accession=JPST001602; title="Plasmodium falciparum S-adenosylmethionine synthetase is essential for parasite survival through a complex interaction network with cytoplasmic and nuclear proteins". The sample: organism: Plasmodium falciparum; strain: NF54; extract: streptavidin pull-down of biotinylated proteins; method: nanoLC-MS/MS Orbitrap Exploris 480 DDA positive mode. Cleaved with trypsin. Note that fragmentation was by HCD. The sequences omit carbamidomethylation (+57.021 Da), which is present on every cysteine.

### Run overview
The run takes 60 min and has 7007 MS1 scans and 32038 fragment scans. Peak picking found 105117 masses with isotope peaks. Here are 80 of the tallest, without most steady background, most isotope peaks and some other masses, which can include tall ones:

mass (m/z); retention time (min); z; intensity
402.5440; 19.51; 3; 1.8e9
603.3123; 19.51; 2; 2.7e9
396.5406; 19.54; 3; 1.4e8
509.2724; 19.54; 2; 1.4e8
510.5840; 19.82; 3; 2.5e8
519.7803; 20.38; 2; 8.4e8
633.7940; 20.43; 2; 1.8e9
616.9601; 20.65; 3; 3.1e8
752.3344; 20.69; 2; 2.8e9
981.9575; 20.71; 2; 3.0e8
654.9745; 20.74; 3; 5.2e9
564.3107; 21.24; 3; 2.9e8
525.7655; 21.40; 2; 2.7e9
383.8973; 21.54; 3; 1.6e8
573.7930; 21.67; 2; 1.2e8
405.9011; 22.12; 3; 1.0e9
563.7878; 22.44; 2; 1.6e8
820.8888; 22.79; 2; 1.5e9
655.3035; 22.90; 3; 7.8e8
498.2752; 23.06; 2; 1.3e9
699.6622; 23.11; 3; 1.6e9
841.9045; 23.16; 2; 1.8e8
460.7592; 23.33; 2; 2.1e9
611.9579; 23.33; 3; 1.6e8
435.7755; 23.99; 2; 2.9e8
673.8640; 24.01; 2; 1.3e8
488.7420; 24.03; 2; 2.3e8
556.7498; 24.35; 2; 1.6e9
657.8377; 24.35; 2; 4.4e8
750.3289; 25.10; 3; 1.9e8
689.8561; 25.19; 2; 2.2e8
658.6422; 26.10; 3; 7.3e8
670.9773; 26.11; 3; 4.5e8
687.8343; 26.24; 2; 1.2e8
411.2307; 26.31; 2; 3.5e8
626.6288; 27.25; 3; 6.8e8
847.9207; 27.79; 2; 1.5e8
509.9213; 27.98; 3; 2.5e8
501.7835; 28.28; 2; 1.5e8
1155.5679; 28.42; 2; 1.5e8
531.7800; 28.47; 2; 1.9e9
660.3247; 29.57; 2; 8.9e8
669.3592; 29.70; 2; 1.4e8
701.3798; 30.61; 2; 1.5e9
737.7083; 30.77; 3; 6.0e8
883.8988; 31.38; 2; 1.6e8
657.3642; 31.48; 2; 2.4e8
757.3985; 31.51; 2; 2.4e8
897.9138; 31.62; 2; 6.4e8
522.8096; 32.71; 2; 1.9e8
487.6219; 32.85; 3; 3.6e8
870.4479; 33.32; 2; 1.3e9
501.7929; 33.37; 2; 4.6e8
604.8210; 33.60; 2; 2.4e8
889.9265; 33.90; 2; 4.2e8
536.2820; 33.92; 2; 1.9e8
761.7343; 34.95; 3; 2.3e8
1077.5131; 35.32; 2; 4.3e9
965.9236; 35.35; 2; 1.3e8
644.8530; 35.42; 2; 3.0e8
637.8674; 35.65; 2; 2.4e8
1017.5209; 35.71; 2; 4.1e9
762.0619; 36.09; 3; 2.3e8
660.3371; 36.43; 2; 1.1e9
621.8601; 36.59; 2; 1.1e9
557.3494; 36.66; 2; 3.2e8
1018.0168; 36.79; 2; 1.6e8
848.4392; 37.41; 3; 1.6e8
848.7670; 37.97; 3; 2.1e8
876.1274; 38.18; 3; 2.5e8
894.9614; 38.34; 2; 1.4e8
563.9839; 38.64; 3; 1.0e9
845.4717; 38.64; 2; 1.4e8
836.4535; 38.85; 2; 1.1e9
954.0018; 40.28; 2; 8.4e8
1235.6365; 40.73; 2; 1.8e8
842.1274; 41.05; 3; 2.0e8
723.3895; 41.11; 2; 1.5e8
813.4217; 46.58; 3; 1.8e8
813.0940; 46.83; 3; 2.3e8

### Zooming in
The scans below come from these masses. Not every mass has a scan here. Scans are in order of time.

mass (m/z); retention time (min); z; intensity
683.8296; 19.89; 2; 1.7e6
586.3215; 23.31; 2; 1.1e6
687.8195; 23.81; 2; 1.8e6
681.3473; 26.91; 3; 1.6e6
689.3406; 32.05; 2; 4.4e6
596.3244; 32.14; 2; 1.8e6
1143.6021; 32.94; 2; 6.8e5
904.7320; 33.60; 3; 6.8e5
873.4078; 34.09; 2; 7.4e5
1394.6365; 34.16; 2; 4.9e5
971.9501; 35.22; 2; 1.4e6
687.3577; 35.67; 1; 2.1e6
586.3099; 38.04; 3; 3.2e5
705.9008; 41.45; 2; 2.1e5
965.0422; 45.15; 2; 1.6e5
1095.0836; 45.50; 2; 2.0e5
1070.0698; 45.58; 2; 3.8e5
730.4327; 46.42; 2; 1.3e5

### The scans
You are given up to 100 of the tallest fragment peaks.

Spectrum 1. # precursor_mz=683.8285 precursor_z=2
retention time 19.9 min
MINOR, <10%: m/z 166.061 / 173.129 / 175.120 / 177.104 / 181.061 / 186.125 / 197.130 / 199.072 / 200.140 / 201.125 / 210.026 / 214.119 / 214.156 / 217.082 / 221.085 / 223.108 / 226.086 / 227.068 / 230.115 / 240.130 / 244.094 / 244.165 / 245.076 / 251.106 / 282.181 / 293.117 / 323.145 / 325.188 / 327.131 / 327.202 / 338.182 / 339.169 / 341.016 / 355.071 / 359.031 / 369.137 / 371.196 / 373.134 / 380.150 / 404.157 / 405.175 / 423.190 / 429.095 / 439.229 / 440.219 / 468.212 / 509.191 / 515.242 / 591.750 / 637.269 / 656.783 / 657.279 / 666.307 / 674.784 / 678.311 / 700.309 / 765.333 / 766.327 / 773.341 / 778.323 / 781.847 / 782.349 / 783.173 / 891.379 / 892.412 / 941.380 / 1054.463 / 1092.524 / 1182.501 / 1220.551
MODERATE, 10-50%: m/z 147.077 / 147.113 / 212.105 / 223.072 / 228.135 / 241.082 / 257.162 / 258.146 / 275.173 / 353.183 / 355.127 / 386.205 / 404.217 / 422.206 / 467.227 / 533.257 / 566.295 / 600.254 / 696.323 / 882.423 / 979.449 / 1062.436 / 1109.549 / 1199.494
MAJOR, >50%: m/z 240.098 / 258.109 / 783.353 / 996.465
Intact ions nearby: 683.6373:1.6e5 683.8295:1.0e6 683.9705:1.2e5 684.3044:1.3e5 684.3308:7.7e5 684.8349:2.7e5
First choice: EQLNVSYEEQK
Confidence: 0.99
Marked peaks:
y1	147.113
int NV-28	186.125
int LN-28	200.140
int NV	214.119
int LN	228.135
a2	230.115
b2-18	240.098
b2-17	241.082
y2-18	257.162
b2	258.109
y2-17	258.146
y2	275.173
int YE	293.117
int LNV	327.202
b3-18	353.183
b3	371.196
y3-18	386.205
y3	404.217
b4-18	467.227
b4-17	468.212
int SYEE	509.191
y4-18	515.242
y4	533.257
b5-18	566.295
y5-18	678.311
y5	696.323
y6-18	765.333
y6-17	766.327
y6	783.353
y7	882.423
y8-17	979.449
y8	996.465
y9-17	1092.524
y9	1109.549
b10	1220.551

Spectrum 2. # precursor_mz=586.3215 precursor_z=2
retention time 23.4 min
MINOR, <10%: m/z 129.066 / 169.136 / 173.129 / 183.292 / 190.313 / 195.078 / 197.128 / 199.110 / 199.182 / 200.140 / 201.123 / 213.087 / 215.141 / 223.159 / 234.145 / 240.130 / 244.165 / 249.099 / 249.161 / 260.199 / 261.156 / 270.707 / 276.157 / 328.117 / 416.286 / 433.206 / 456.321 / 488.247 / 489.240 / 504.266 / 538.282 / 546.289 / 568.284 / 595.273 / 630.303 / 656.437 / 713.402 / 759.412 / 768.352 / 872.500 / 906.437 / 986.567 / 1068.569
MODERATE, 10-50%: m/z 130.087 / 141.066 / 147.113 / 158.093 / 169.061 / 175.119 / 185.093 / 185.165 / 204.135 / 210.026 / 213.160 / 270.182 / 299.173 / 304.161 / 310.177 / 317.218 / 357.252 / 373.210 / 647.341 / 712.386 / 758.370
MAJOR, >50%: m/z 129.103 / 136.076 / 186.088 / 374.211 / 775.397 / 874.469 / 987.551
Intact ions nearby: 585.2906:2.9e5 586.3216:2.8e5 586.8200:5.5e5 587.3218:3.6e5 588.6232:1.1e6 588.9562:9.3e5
First choice: NANDTTVVPLK
Confidence: 0.99
Marked peaks:
y1-18	129.103
y1-17	130.087
y1	147.113
a2	158.093
b2-17	169.061
b2	186.088
y2	260.199
y3	357.252
y4	456.321
y6	656.437
y8	872.500
y9	986.567

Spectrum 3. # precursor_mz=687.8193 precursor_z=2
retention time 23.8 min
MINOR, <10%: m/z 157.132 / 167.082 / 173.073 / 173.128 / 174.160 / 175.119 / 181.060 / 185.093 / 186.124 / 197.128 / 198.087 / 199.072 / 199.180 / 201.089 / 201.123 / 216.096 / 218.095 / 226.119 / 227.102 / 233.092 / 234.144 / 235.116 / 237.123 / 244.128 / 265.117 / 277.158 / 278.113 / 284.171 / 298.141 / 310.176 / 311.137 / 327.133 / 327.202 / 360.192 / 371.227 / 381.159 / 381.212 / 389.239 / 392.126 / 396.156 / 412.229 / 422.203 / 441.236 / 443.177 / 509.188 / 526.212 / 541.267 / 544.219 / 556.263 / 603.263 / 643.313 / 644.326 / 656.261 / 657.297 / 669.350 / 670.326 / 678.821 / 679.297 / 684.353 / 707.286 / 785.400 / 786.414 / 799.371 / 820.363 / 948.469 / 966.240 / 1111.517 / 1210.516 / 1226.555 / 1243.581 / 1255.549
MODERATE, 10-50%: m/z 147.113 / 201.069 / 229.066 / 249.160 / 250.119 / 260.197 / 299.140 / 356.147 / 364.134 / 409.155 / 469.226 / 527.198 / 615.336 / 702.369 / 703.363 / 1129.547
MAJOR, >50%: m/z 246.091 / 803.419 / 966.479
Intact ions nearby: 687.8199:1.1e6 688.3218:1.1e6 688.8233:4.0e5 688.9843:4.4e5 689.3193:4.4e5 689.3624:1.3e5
First choice: MNYYTSPEEIK
Confidence: 0.99
Marked peaks:
y1	147.113
int SP-18	167.082
int SP	185.093
a2	218.095
int PE	227.102
b2-17	229.066
int YT-28	237.123
b2	246.091
int NY-28	250.119
y2	260.197
int YT	265.117
int NY	278.113
int YY-28	299.140
int YY	327.133
int PEE	356.147
y3-18	371.227
a3	381.159
y3	389.239
b3-17	392.126
b3	409.155
int SPEE	443.177
int PEEI	469.226
y5	615.336
y6-18	684.353
y6	702.369
y7-18	785.400
y7	803.419
y8-18	948.469
y8	966.479
y9	1129.547
b10-18	1210.516
y10-17	1226.555
y10	1243.581

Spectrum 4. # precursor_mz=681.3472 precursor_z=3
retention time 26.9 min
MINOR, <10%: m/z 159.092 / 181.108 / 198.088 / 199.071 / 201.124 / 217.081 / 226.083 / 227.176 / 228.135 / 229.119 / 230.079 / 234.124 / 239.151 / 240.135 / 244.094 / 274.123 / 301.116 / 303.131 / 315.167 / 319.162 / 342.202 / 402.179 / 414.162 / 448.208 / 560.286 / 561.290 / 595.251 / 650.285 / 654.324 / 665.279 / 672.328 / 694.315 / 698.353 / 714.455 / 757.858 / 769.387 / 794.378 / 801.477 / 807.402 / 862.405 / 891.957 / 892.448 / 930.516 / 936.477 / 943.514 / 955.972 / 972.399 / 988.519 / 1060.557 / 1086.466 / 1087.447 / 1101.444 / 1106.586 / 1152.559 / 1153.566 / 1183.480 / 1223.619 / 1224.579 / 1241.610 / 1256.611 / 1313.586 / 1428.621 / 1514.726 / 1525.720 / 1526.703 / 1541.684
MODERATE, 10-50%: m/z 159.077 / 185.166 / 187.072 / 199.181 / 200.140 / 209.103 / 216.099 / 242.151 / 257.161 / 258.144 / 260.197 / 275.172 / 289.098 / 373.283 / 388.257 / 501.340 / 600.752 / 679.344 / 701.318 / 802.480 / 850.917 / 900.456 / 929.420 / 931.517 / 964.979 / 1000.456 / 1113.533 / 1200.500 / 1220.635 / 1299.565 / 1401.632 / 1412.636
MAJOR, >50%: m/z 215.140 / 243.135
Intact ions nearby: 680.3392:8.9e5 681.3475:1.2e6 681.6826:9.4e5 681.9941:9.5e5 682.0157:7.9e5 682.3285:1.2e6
First choice: IEVIDDHNYNDNVIIQK
Confidence: 0.99
Marked peaks:
a2	215.140
b2	243.135
y2-18	257.161
y2-17	258.144
y2	275.172
b3	342.202
y3	388.257
y4	501.340
y11^2+	679.344
y6	714.455
y13^2+	794.378
y14^2+	850.917
y15^2+	900.456
y8	943.514
y16-18^2+	955.972
y16^2+	964.979
y9	1106.586
y10	1220.635
b13	1541.684
Probable co-eluting peptide: TNSQVICQIACAHIEGDK/3 at m/z 681.99, with b2 216.099, b3 303.131, y3 319.162, y4 448.208, y5 561.290, y6 698.353, y7 769.387, y8 929.420, y9 1000.456, y10 1113.533, y12 1401.632

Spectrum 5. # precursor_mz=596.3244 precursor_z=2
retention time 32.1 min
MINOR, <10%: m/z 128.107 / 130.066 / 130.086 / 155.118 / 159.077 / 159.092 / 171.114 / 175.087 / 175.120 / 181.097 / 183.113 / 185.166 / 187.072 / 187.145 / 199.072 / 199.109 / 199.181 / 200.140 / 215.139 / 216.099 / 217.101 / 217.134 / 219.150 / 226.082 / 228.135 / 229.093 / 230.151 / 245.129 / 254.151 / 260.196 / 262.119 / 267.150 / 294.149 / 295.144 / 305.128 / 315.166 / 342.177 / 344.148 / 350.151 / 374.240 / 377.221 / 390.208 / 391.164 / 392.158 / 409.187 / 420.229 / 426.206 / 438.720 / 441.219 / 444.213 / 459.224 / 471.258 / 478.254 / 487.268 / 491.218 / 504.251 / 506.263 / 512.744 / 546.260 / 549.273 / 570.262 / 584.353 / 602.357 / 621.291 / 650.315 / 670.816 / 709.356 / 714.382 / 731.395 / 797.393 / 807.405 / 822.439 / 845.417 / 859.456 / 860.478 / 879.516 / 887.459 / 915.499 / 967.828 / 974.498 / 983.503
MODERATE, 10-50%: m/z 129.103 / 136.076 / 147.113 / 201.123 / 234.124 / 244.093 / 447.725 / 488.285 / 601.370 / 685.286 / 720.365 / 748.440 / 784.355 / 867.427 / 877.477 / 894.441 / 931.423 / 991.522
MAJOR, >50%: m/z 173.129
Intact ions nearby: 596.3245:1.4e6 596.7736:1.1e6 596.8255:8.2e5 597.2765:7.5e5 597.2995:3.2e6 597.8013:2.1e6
First choice: SLNEFINNLK
Confidence: 0.99
Marked peaks:
y1-18	129.103
y1-17	130.086
y1	147.113
a2	173.129
b2-18	183.113
int LN-28	200.140
b2	201.123
int NE-28	216.099
int NE-18	226.082
int LN	228.135
int NN	229.093
int NE	244.093
y2	260.196
b3	315.166
int INN	342.177
y3	374.240
int NEF	391.164
b4-18	426.206
b4	444.213
y4-17	471.258
y8-18^2+	487.268
y4	488.285
y5	601.370
y6	748.440
y7-18	859.456
y7	877.477
y8-17	974.498
y8	991.522
Probable co-eluting peptide: NFFVDEFM(ox)K/2 at m/z 596.77, with b2 262.119, y2 294.149, b3 409.187, y3 441.219, y4 570.262, y5 685.286, y6 784.355, y7 931.423

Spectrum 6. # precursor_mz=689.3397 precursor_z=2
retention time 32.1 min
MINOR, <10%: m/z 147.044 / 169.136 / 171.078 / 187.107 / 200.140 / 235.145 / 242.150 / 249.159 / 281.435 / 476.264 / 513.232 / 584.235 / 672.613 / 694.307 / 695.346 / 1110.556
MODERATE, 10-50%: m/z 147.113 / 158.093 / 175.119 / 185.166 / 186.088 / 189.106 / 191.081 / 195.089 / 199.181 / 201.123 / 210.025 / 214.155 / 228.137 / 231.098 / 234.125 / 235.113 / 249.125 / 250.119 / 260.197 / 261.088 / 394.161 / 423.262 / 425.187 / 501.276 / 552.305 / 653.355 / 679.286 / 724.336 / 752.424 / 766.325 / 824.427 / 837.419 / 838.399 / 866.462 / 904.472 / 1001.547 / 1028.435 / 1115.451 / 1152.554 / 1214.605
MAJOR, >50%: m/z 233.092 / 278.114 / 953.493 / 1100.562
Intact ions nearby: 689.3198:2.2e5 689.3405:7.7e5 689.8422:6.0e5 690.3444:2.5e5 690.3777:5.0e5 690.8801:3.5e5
First choice: YNFSNVTEYIK
Confidence: 0.99
Marked peaks:
y1	147.113
int VT	201.123
int TE	231.098
a2	250.119
y2	260.197
b2-17	261.088
b2	278.114
int TEY	394.161
y3	423.262
b3	425.187
y4	552.305
y5	653.355
y6	752.424
y7	866.462
y8	953.493
y9	1100.562
y10	1214.605

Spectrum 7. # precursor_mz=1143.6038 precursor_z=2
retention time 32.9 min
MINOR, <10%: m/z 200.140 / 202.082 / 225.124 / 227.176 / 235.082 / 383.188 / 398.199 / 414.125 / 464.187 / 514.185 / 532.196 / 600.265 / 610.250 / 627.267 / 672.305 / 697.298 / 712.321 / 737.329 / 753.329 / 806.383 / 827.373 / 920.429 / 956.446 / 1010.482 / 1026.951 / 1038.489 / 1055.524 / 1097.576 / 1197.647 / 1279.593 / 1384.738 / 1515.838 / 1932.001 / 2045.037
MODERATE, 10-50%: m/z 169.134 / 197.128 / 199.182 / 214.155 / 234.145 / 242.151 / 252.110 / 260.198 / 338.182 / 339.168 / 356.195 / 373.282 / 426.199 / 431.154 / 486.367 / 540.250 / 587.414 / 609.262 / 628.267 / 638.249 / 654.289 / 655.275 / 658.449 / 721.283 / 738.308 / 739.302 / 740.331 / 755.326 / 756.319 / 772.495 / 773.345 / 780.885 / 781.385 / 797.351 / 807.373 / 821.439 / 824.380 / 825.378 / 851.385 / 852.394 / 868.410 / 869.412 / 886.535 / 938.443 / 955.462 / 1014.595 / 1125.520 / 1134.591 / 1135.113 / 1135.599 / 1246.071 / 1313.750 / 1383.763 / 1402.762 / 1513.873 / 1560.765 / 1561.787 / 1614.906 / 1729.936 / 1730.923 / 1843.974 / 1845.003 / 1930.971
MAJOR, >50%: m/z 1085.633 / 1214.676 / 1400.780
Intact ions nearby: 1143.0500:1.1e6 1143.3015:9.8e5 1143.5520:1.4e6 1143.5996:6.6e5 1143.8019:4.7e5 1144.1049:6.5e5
First choice: QINSNDTLSVEAQNNATILLK
Confidence: 0.99
Marked peaks:
int IL-28	199.182
int NS	202.082
a2	214.155
b2-17	225.124
int IL	227.176
b2	242.151
y2	260.198
b3-18	338.182
b3-17	339.168
b3	356.195
y3	373.282
b4-17	426.199
int NSND	431.154
y4	486.367
y5	587.414
b6-18	654.289
b6-17	655.275
y6	658.449
b6	672.305
b7-18	755.326
b7-17	756.319
y7	772.495
b7	773.345
b8-18	868.410
b8-17	869.412
y8	886.535
b9-18	955.462
y9	1014.595
y10	1085.633
precursor-18^2+	1134.591
y11-17	1197.647
y11	1214.676
y12	1313.750
y13-17	1383.763
y13	1400.780
y14	1513.873
y15	1614.906
y16	1729.936
y17	1843.974
y19	2045.037

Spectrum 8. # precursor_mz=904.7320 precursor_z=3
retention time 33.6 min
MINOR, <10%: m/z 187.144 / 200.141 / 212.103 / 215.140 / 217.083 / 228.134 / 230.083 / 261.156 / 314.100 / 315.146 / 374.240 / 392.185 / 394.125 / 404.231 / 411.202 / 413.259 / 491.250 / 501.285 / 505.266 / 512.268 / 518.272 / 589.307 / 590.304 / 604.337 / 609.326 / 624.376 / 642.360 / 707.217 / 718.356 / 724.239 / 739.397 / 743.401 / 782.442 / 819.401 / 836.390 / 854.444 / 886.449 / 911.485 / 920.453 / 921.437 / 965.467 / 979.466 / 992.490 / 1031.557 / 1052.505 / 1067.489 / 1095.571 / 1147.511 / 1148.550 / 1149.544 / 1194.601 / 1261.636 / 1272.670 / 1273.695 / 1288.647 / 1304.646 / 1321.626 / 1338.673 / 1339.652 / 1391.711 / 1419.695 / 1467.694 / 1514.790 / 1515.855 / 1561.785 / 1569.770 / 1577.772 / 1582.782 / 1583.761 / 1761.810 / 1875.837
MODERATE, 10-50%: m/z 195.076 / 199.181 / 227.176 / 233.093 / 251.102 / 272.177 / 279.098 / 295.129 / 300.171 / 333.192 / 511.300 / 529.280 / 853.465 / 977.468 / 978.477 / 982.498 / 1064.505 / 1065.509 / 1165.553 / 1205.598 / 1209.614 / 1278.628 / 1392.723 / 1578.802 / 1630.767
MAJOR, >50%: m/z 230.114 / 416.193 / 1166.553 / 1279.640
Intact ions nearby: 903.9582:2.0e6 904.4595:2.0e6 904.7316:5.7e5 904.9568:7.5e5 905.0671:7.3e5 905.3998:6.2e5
First choice: YDDTDNINMYEENIENDIHLNK
Confidence: 0.99
Marked peaks:
a2	251.102
y2	261.156
b2	279.098
y3	374.240
b3	394.125
y4	511.300
y5	624.376
b6-17	707.217
b6	724.239
y6	739.397
y7	853.465
y8-17	965.467
y8	982.498
y9	1095.571
y10	1209.614
y11-17	1321.626
y11	1338.673
y12	1467.694
y13	1630.767
y14	1761.810
y15	1875.837

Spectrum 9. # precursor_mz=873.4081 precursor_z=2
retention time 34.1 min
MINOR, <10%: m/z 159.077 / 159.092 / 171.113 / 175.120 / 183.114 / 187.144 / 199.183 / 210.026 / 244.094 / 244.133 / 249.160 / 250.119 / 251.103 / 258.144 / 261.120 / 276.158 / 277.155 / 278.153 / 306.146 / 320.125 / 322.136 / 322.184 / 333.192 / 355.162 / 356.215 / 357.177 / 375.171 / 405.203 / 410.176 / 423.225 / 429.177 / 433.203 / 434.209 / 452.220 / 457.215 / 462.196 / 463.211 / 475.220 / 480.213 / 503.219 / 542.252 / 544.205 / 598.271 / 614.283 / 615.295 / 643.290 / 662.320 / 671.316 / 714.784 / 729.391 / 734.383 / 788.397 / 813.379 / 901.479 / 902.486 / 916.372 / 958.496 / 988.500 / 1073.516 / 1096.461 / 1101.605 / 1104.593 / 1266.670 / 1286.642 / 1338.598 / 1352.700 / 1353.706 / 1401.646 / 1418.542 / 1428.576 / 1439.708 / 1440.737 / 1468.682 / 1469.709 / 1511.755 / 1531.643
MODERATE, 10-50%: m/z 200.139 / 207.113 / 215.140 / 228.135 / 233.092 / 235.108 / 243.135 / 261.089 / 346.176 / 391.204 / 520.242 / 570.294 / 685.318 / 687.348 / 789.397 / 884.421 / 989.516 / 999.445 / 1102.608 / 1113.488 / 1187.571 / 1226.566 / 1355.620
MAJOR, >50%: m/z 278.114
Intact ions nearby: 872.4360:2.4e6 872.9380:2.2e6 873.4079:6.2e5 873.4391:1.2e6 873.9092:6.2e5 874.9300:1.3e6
First choice: YNIEINDAQDFFEK
Confidence: 0.99
Marked peaks:
a2	250.119
y2-18	258.144
b2-17	261.089
y2	276.158
b2	278.114
int NIE	357.177
b3	391.204
y3	423.225
int NDAQ	429.177
int AQDF	462.196
b4-17	503.219
b4	520.242
y4	570.294
y5	685.318
y6	813.379
y7	884.421
y8	999.445
y9-17	1096.461
y9	1113.488
y10	1226.566
y11-17	1338.598
y11	1355.620
y12	1468.682

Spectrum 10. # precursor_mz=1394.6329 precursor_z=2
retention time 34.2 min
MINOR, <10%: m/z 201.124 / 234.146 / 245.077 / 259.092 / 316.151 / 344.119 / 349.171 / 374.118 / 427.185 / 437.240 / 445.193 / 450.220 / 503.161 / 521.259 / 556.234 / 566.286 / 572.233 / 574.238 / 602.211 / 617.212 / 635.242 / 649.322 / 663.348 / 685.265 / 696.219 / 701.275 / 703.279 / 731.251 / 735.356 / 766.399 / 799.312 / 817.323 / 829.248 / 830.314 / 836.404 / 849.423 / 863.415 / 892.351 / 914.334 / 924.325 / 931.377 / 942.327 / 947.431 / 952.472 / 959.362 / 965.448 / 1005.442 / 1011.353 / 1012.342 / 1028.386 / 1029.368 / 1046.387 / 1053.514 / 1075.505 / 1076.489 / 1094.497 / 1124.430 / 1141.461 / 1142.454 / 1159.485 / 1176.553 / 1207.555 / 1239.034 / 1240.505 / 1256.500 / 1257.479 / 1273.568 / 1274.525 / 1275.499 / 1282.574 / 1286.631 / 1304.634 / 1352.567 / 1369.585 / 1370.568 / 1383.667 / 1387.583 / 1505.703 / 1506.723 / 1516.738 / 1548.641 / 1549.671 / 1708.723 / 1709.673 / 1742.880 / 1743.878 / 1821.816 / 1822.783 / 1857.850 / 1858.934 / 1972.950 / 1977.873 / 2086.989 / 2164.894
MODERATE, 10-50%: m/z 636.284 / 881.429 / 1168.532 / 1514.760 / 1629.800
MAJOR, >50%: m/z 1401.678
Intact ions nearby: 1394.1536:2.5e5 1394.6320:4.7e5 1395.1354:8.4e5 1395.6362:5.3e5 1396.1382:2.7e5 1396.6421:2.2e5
First choice: SIDEEENNDIDLPPLEETVDATDSK
Confidence: 0.99
Marked peaks:
b2	201.124
y2	234.146
int DE	245.077
int EE	259.092
b3	316.151
int NND	344.119
y3	349.171
int DEE	374.118
b4-18	427.185
int PPLE	437.240
b4	445.193
y4	450.220
int DEEE	503.161
y5	521.259
b5-18	556.234
int PPLEE	566.286
b5	574.238
y6	636.284
b6-18	685.265
b6	703.279
y7	735.356
b7-18	799.312
b7	817.323
y8	836.404
y16-17^2+	863.415
b8-17	914.334
b8	931.377
y9-18	947.431
y9	965.448
b9-18	1028.386
b9-17	1029.368
b9	1046.387
y10-18	1076.489
y10	1094.497
b10-18	1141.461
b10-17	1142.454
b10	1159.485
y11	1207.555
b11-18	1256.500
b11-17	1257.479
b11	1274.525
y12-18	1286.631
y12	1304.634
b12-18	1369.585
b12-17	1370.568
y13-18	1383.667
b12	1387.583
y13	1401.678
y14	1514.760
y15	1629.800
y16	1742.880
y16 13C	1743.878

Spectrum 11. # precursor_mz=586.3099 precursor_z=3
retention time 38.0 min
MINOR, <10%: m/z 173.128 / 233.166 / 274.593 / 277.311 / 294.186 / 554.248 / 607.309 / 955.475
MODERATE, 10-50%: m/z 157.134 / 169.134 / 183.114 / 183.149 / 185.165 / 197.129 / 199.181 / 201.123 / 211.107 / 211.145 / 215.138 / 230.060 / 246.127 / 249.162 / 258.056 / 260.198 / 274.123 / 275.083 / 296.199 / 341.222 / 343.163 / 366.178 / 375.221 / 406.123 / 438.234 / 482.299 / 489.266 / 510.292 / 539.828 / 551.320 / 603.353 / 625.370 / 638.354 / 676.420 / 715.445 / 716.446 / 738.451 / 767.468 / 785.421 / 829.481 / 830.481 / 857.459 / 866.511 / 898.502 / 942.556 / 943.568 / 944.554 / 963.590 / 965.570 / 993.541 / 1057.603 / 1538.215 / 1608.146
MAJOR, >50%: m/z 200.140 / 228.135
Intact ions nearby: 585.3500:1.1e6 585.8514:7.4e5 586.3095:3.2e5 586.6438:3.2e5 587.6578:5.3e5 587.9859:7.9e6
First choice: CNMVSSLVQLHDILK
Confidence: 0.99
Marked peaks:
b2-17	258.056
y2	260.198
b2	275.083
b3	406.123
y9^2+	539.828
y5	625.370
y6	738.451
y7	866.511
y8	965.570
Probable co-eluting peptide: ICLFSGSIFK/2 at m/z 586.31, with b2 274.123, y5 551.320, y6 638.354, y7 785.421, y8 898.502

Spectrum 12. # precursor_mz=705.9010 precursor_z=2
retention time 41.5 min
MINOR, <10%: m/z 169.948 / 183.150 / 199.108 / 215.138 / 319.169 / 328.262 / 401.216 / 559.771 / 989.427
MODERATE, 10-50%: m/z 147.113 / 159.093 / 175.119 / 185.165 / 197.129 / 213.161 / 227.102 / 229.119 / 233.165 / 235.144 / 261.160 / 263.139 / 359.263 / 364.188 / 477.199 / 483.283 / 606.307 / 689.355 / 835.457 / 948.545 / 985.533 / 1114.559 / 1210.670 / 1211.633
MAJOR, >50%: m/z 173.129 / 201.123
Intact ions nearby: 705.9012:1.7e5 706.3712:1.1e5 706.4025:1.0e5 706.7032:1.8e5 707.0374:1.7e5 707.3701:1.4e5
First choice: SIYVIDDFVLVK
Confidence: 0.99
Marked peaks:
y1	147.113
a2	173.129
int VI-28	185.165
b2	201.123
int VI	213.161
int ID	229.119
int YV-28	235.144
int YV	263.139
y3	359.263
b3	364.188
int DDFV	477.199
y7	835.457
y8	948.545
y10	1210.670

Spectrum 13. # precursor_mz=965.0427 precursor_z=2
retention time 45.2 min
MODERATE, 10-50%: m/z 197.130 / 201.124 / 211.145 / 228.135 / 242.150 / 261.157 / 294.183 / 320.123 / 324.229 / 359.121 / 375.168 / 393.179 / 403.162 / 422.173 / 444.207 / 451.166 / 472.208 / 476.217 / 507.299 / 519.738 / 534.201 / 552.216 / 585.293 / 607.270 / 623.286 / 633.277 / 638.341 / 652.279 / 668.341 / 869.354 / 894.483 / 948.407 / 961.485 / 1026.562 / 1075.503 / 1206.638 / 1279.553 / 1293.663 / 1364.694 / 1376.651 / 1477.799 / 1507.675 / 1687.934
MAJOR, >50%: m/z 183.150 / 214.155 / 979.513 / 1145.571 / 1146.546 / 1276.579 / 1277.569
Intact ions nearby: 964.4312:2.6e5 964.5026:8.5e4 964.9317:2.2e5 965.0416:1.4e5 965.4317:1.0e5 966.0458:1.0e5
First choice: QIPIIASGGIFSGLDALEK
Confidence: 0.90
Marked peaks:
a2	214.155
int GGI	228.135
b2	242.150
int IPI	324.229
y13-18^2+	638.341
y9-18	961.485
y9	979.513
y12	1206.638
y13	1293.663
y14	1364.694
y15	1477.799
y17	1687.934

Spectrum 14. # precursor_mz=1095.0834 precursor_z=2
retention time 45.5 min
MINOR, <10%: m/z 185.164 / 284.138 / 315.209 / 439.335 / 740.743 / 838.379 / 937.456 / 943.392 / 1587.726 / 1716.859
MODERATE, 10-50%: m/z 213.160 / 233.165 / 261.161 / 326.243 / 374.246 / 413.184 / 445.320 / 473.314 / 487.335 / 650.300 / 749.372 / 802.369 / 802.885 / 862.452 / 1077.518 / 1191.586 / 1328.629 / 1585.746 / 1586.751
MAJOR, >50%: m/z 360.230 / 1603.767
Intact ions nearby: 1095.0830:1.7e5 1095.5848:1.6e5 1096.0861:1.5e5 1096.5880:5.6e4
First choice: VLFLLPWENNTLVGTTDEK
Confidence: 0.90
Marked peaks:
a2	185.164
b2	213.160
int LF-28	233.165
int LF	261.161
int PW	284.138
b3	360.230
int LFL	374.246
int PWE	413.184
a4	445.320
b4	473.314
y6	650.300
y7	749.372
y8	862.452
y11	1191.586
y14-18	1585.746
y14-17	1586.751
y14	1603.767
y15	1716.859

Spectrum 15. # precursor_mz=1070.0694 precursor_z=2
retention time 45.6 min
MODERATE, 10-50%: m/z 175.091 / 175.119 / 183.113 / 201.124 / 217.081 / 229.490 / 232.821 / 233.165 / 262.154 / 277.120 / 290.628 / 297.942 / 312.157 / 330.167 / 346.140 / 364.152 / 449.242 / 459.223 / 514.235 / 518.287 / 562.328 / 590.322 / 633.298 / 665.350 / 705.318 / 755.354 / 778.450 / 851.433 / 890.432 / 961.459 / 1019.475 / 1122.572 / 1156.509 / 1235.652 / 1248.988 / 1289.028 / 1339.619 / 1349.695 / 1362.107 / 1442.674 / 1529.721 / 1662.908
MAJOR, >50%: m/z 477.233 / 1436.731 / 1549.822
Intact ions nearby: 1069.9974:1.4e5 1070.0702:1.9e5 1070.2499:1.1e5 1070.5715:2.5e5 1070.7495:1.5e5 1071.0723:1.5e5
First choice: ISEFIISNINETIFEEIK
Confidence: 0.99
Marked peaks:
b2-18	183.113
b2	201.124
int SE	217.081
int EF	277.120
b3-18	312.157
b3	330.167
int SEF-18	346.140
int SEF	364.152
a4	449.242
b4-18	459.223
b4	477.233
y4	518.287
a5	562.328
b5	590.322
y5	665.350
y9	1122.572
y10	1235.652
y11	1349.695
y12	1436.731
y13	1549.822
y14	1662.908

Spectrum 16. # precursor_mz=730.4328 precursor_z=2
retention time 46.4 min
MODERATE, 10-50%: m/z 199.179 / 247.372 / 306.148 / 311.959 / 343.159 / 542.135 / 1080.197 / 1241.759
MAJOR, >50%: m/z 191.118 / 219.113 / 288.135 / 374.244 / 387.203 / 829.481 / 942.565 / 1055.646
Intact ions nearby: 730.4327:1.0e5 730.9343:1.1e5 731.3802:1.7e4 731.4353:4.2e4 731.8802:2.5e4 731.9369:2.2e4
First choice: AFSVIIDNLLNLK
Confidence: 0.99
Marked peaks:
a2	191.118
b2	219.113
b3-18	288.135
b3	306.148
y3	374.244
b4-18	387.203
y7	829.481
y8	942.565
y9	1055.646
y11	1241.759

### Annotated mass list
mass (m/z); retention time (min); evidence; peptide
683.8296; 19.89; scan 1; EQLNVSYEEQK
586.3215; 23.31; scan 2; NANDTTVVPLK
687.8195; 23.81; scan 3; MNYYTSPEEIK
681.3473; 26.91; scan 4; IEVIDDHNYNDNVIIQK
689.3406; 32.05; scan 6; YNFSNVTEYIK
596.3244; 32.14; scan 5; SLNEFINNLK
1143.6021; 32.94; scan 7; QINSNDTLSVEAQNNATILLK
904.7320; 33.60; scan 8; YDDTDNINMYEENIENDIHLNK
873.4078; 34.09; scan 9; YNIEINDAQDFFEK
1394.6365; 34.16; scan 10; SIDEEENNDIDLPPLEETVDATDSK
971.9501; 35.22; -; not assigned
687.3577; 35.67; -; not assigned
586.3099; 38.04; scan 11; CNMVSSLVQLHDILK
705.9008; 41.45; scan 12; SIYVIDDFVLVK
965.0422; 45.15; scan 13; QIPIIASGGIFSGLDALEK
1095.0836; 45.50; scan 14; VLFLLPWENNTLVGTTDEK
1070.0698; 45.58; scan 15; ISEFIISNINETIFEEIK
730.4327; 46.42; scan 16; AFSVIIDNLLNLK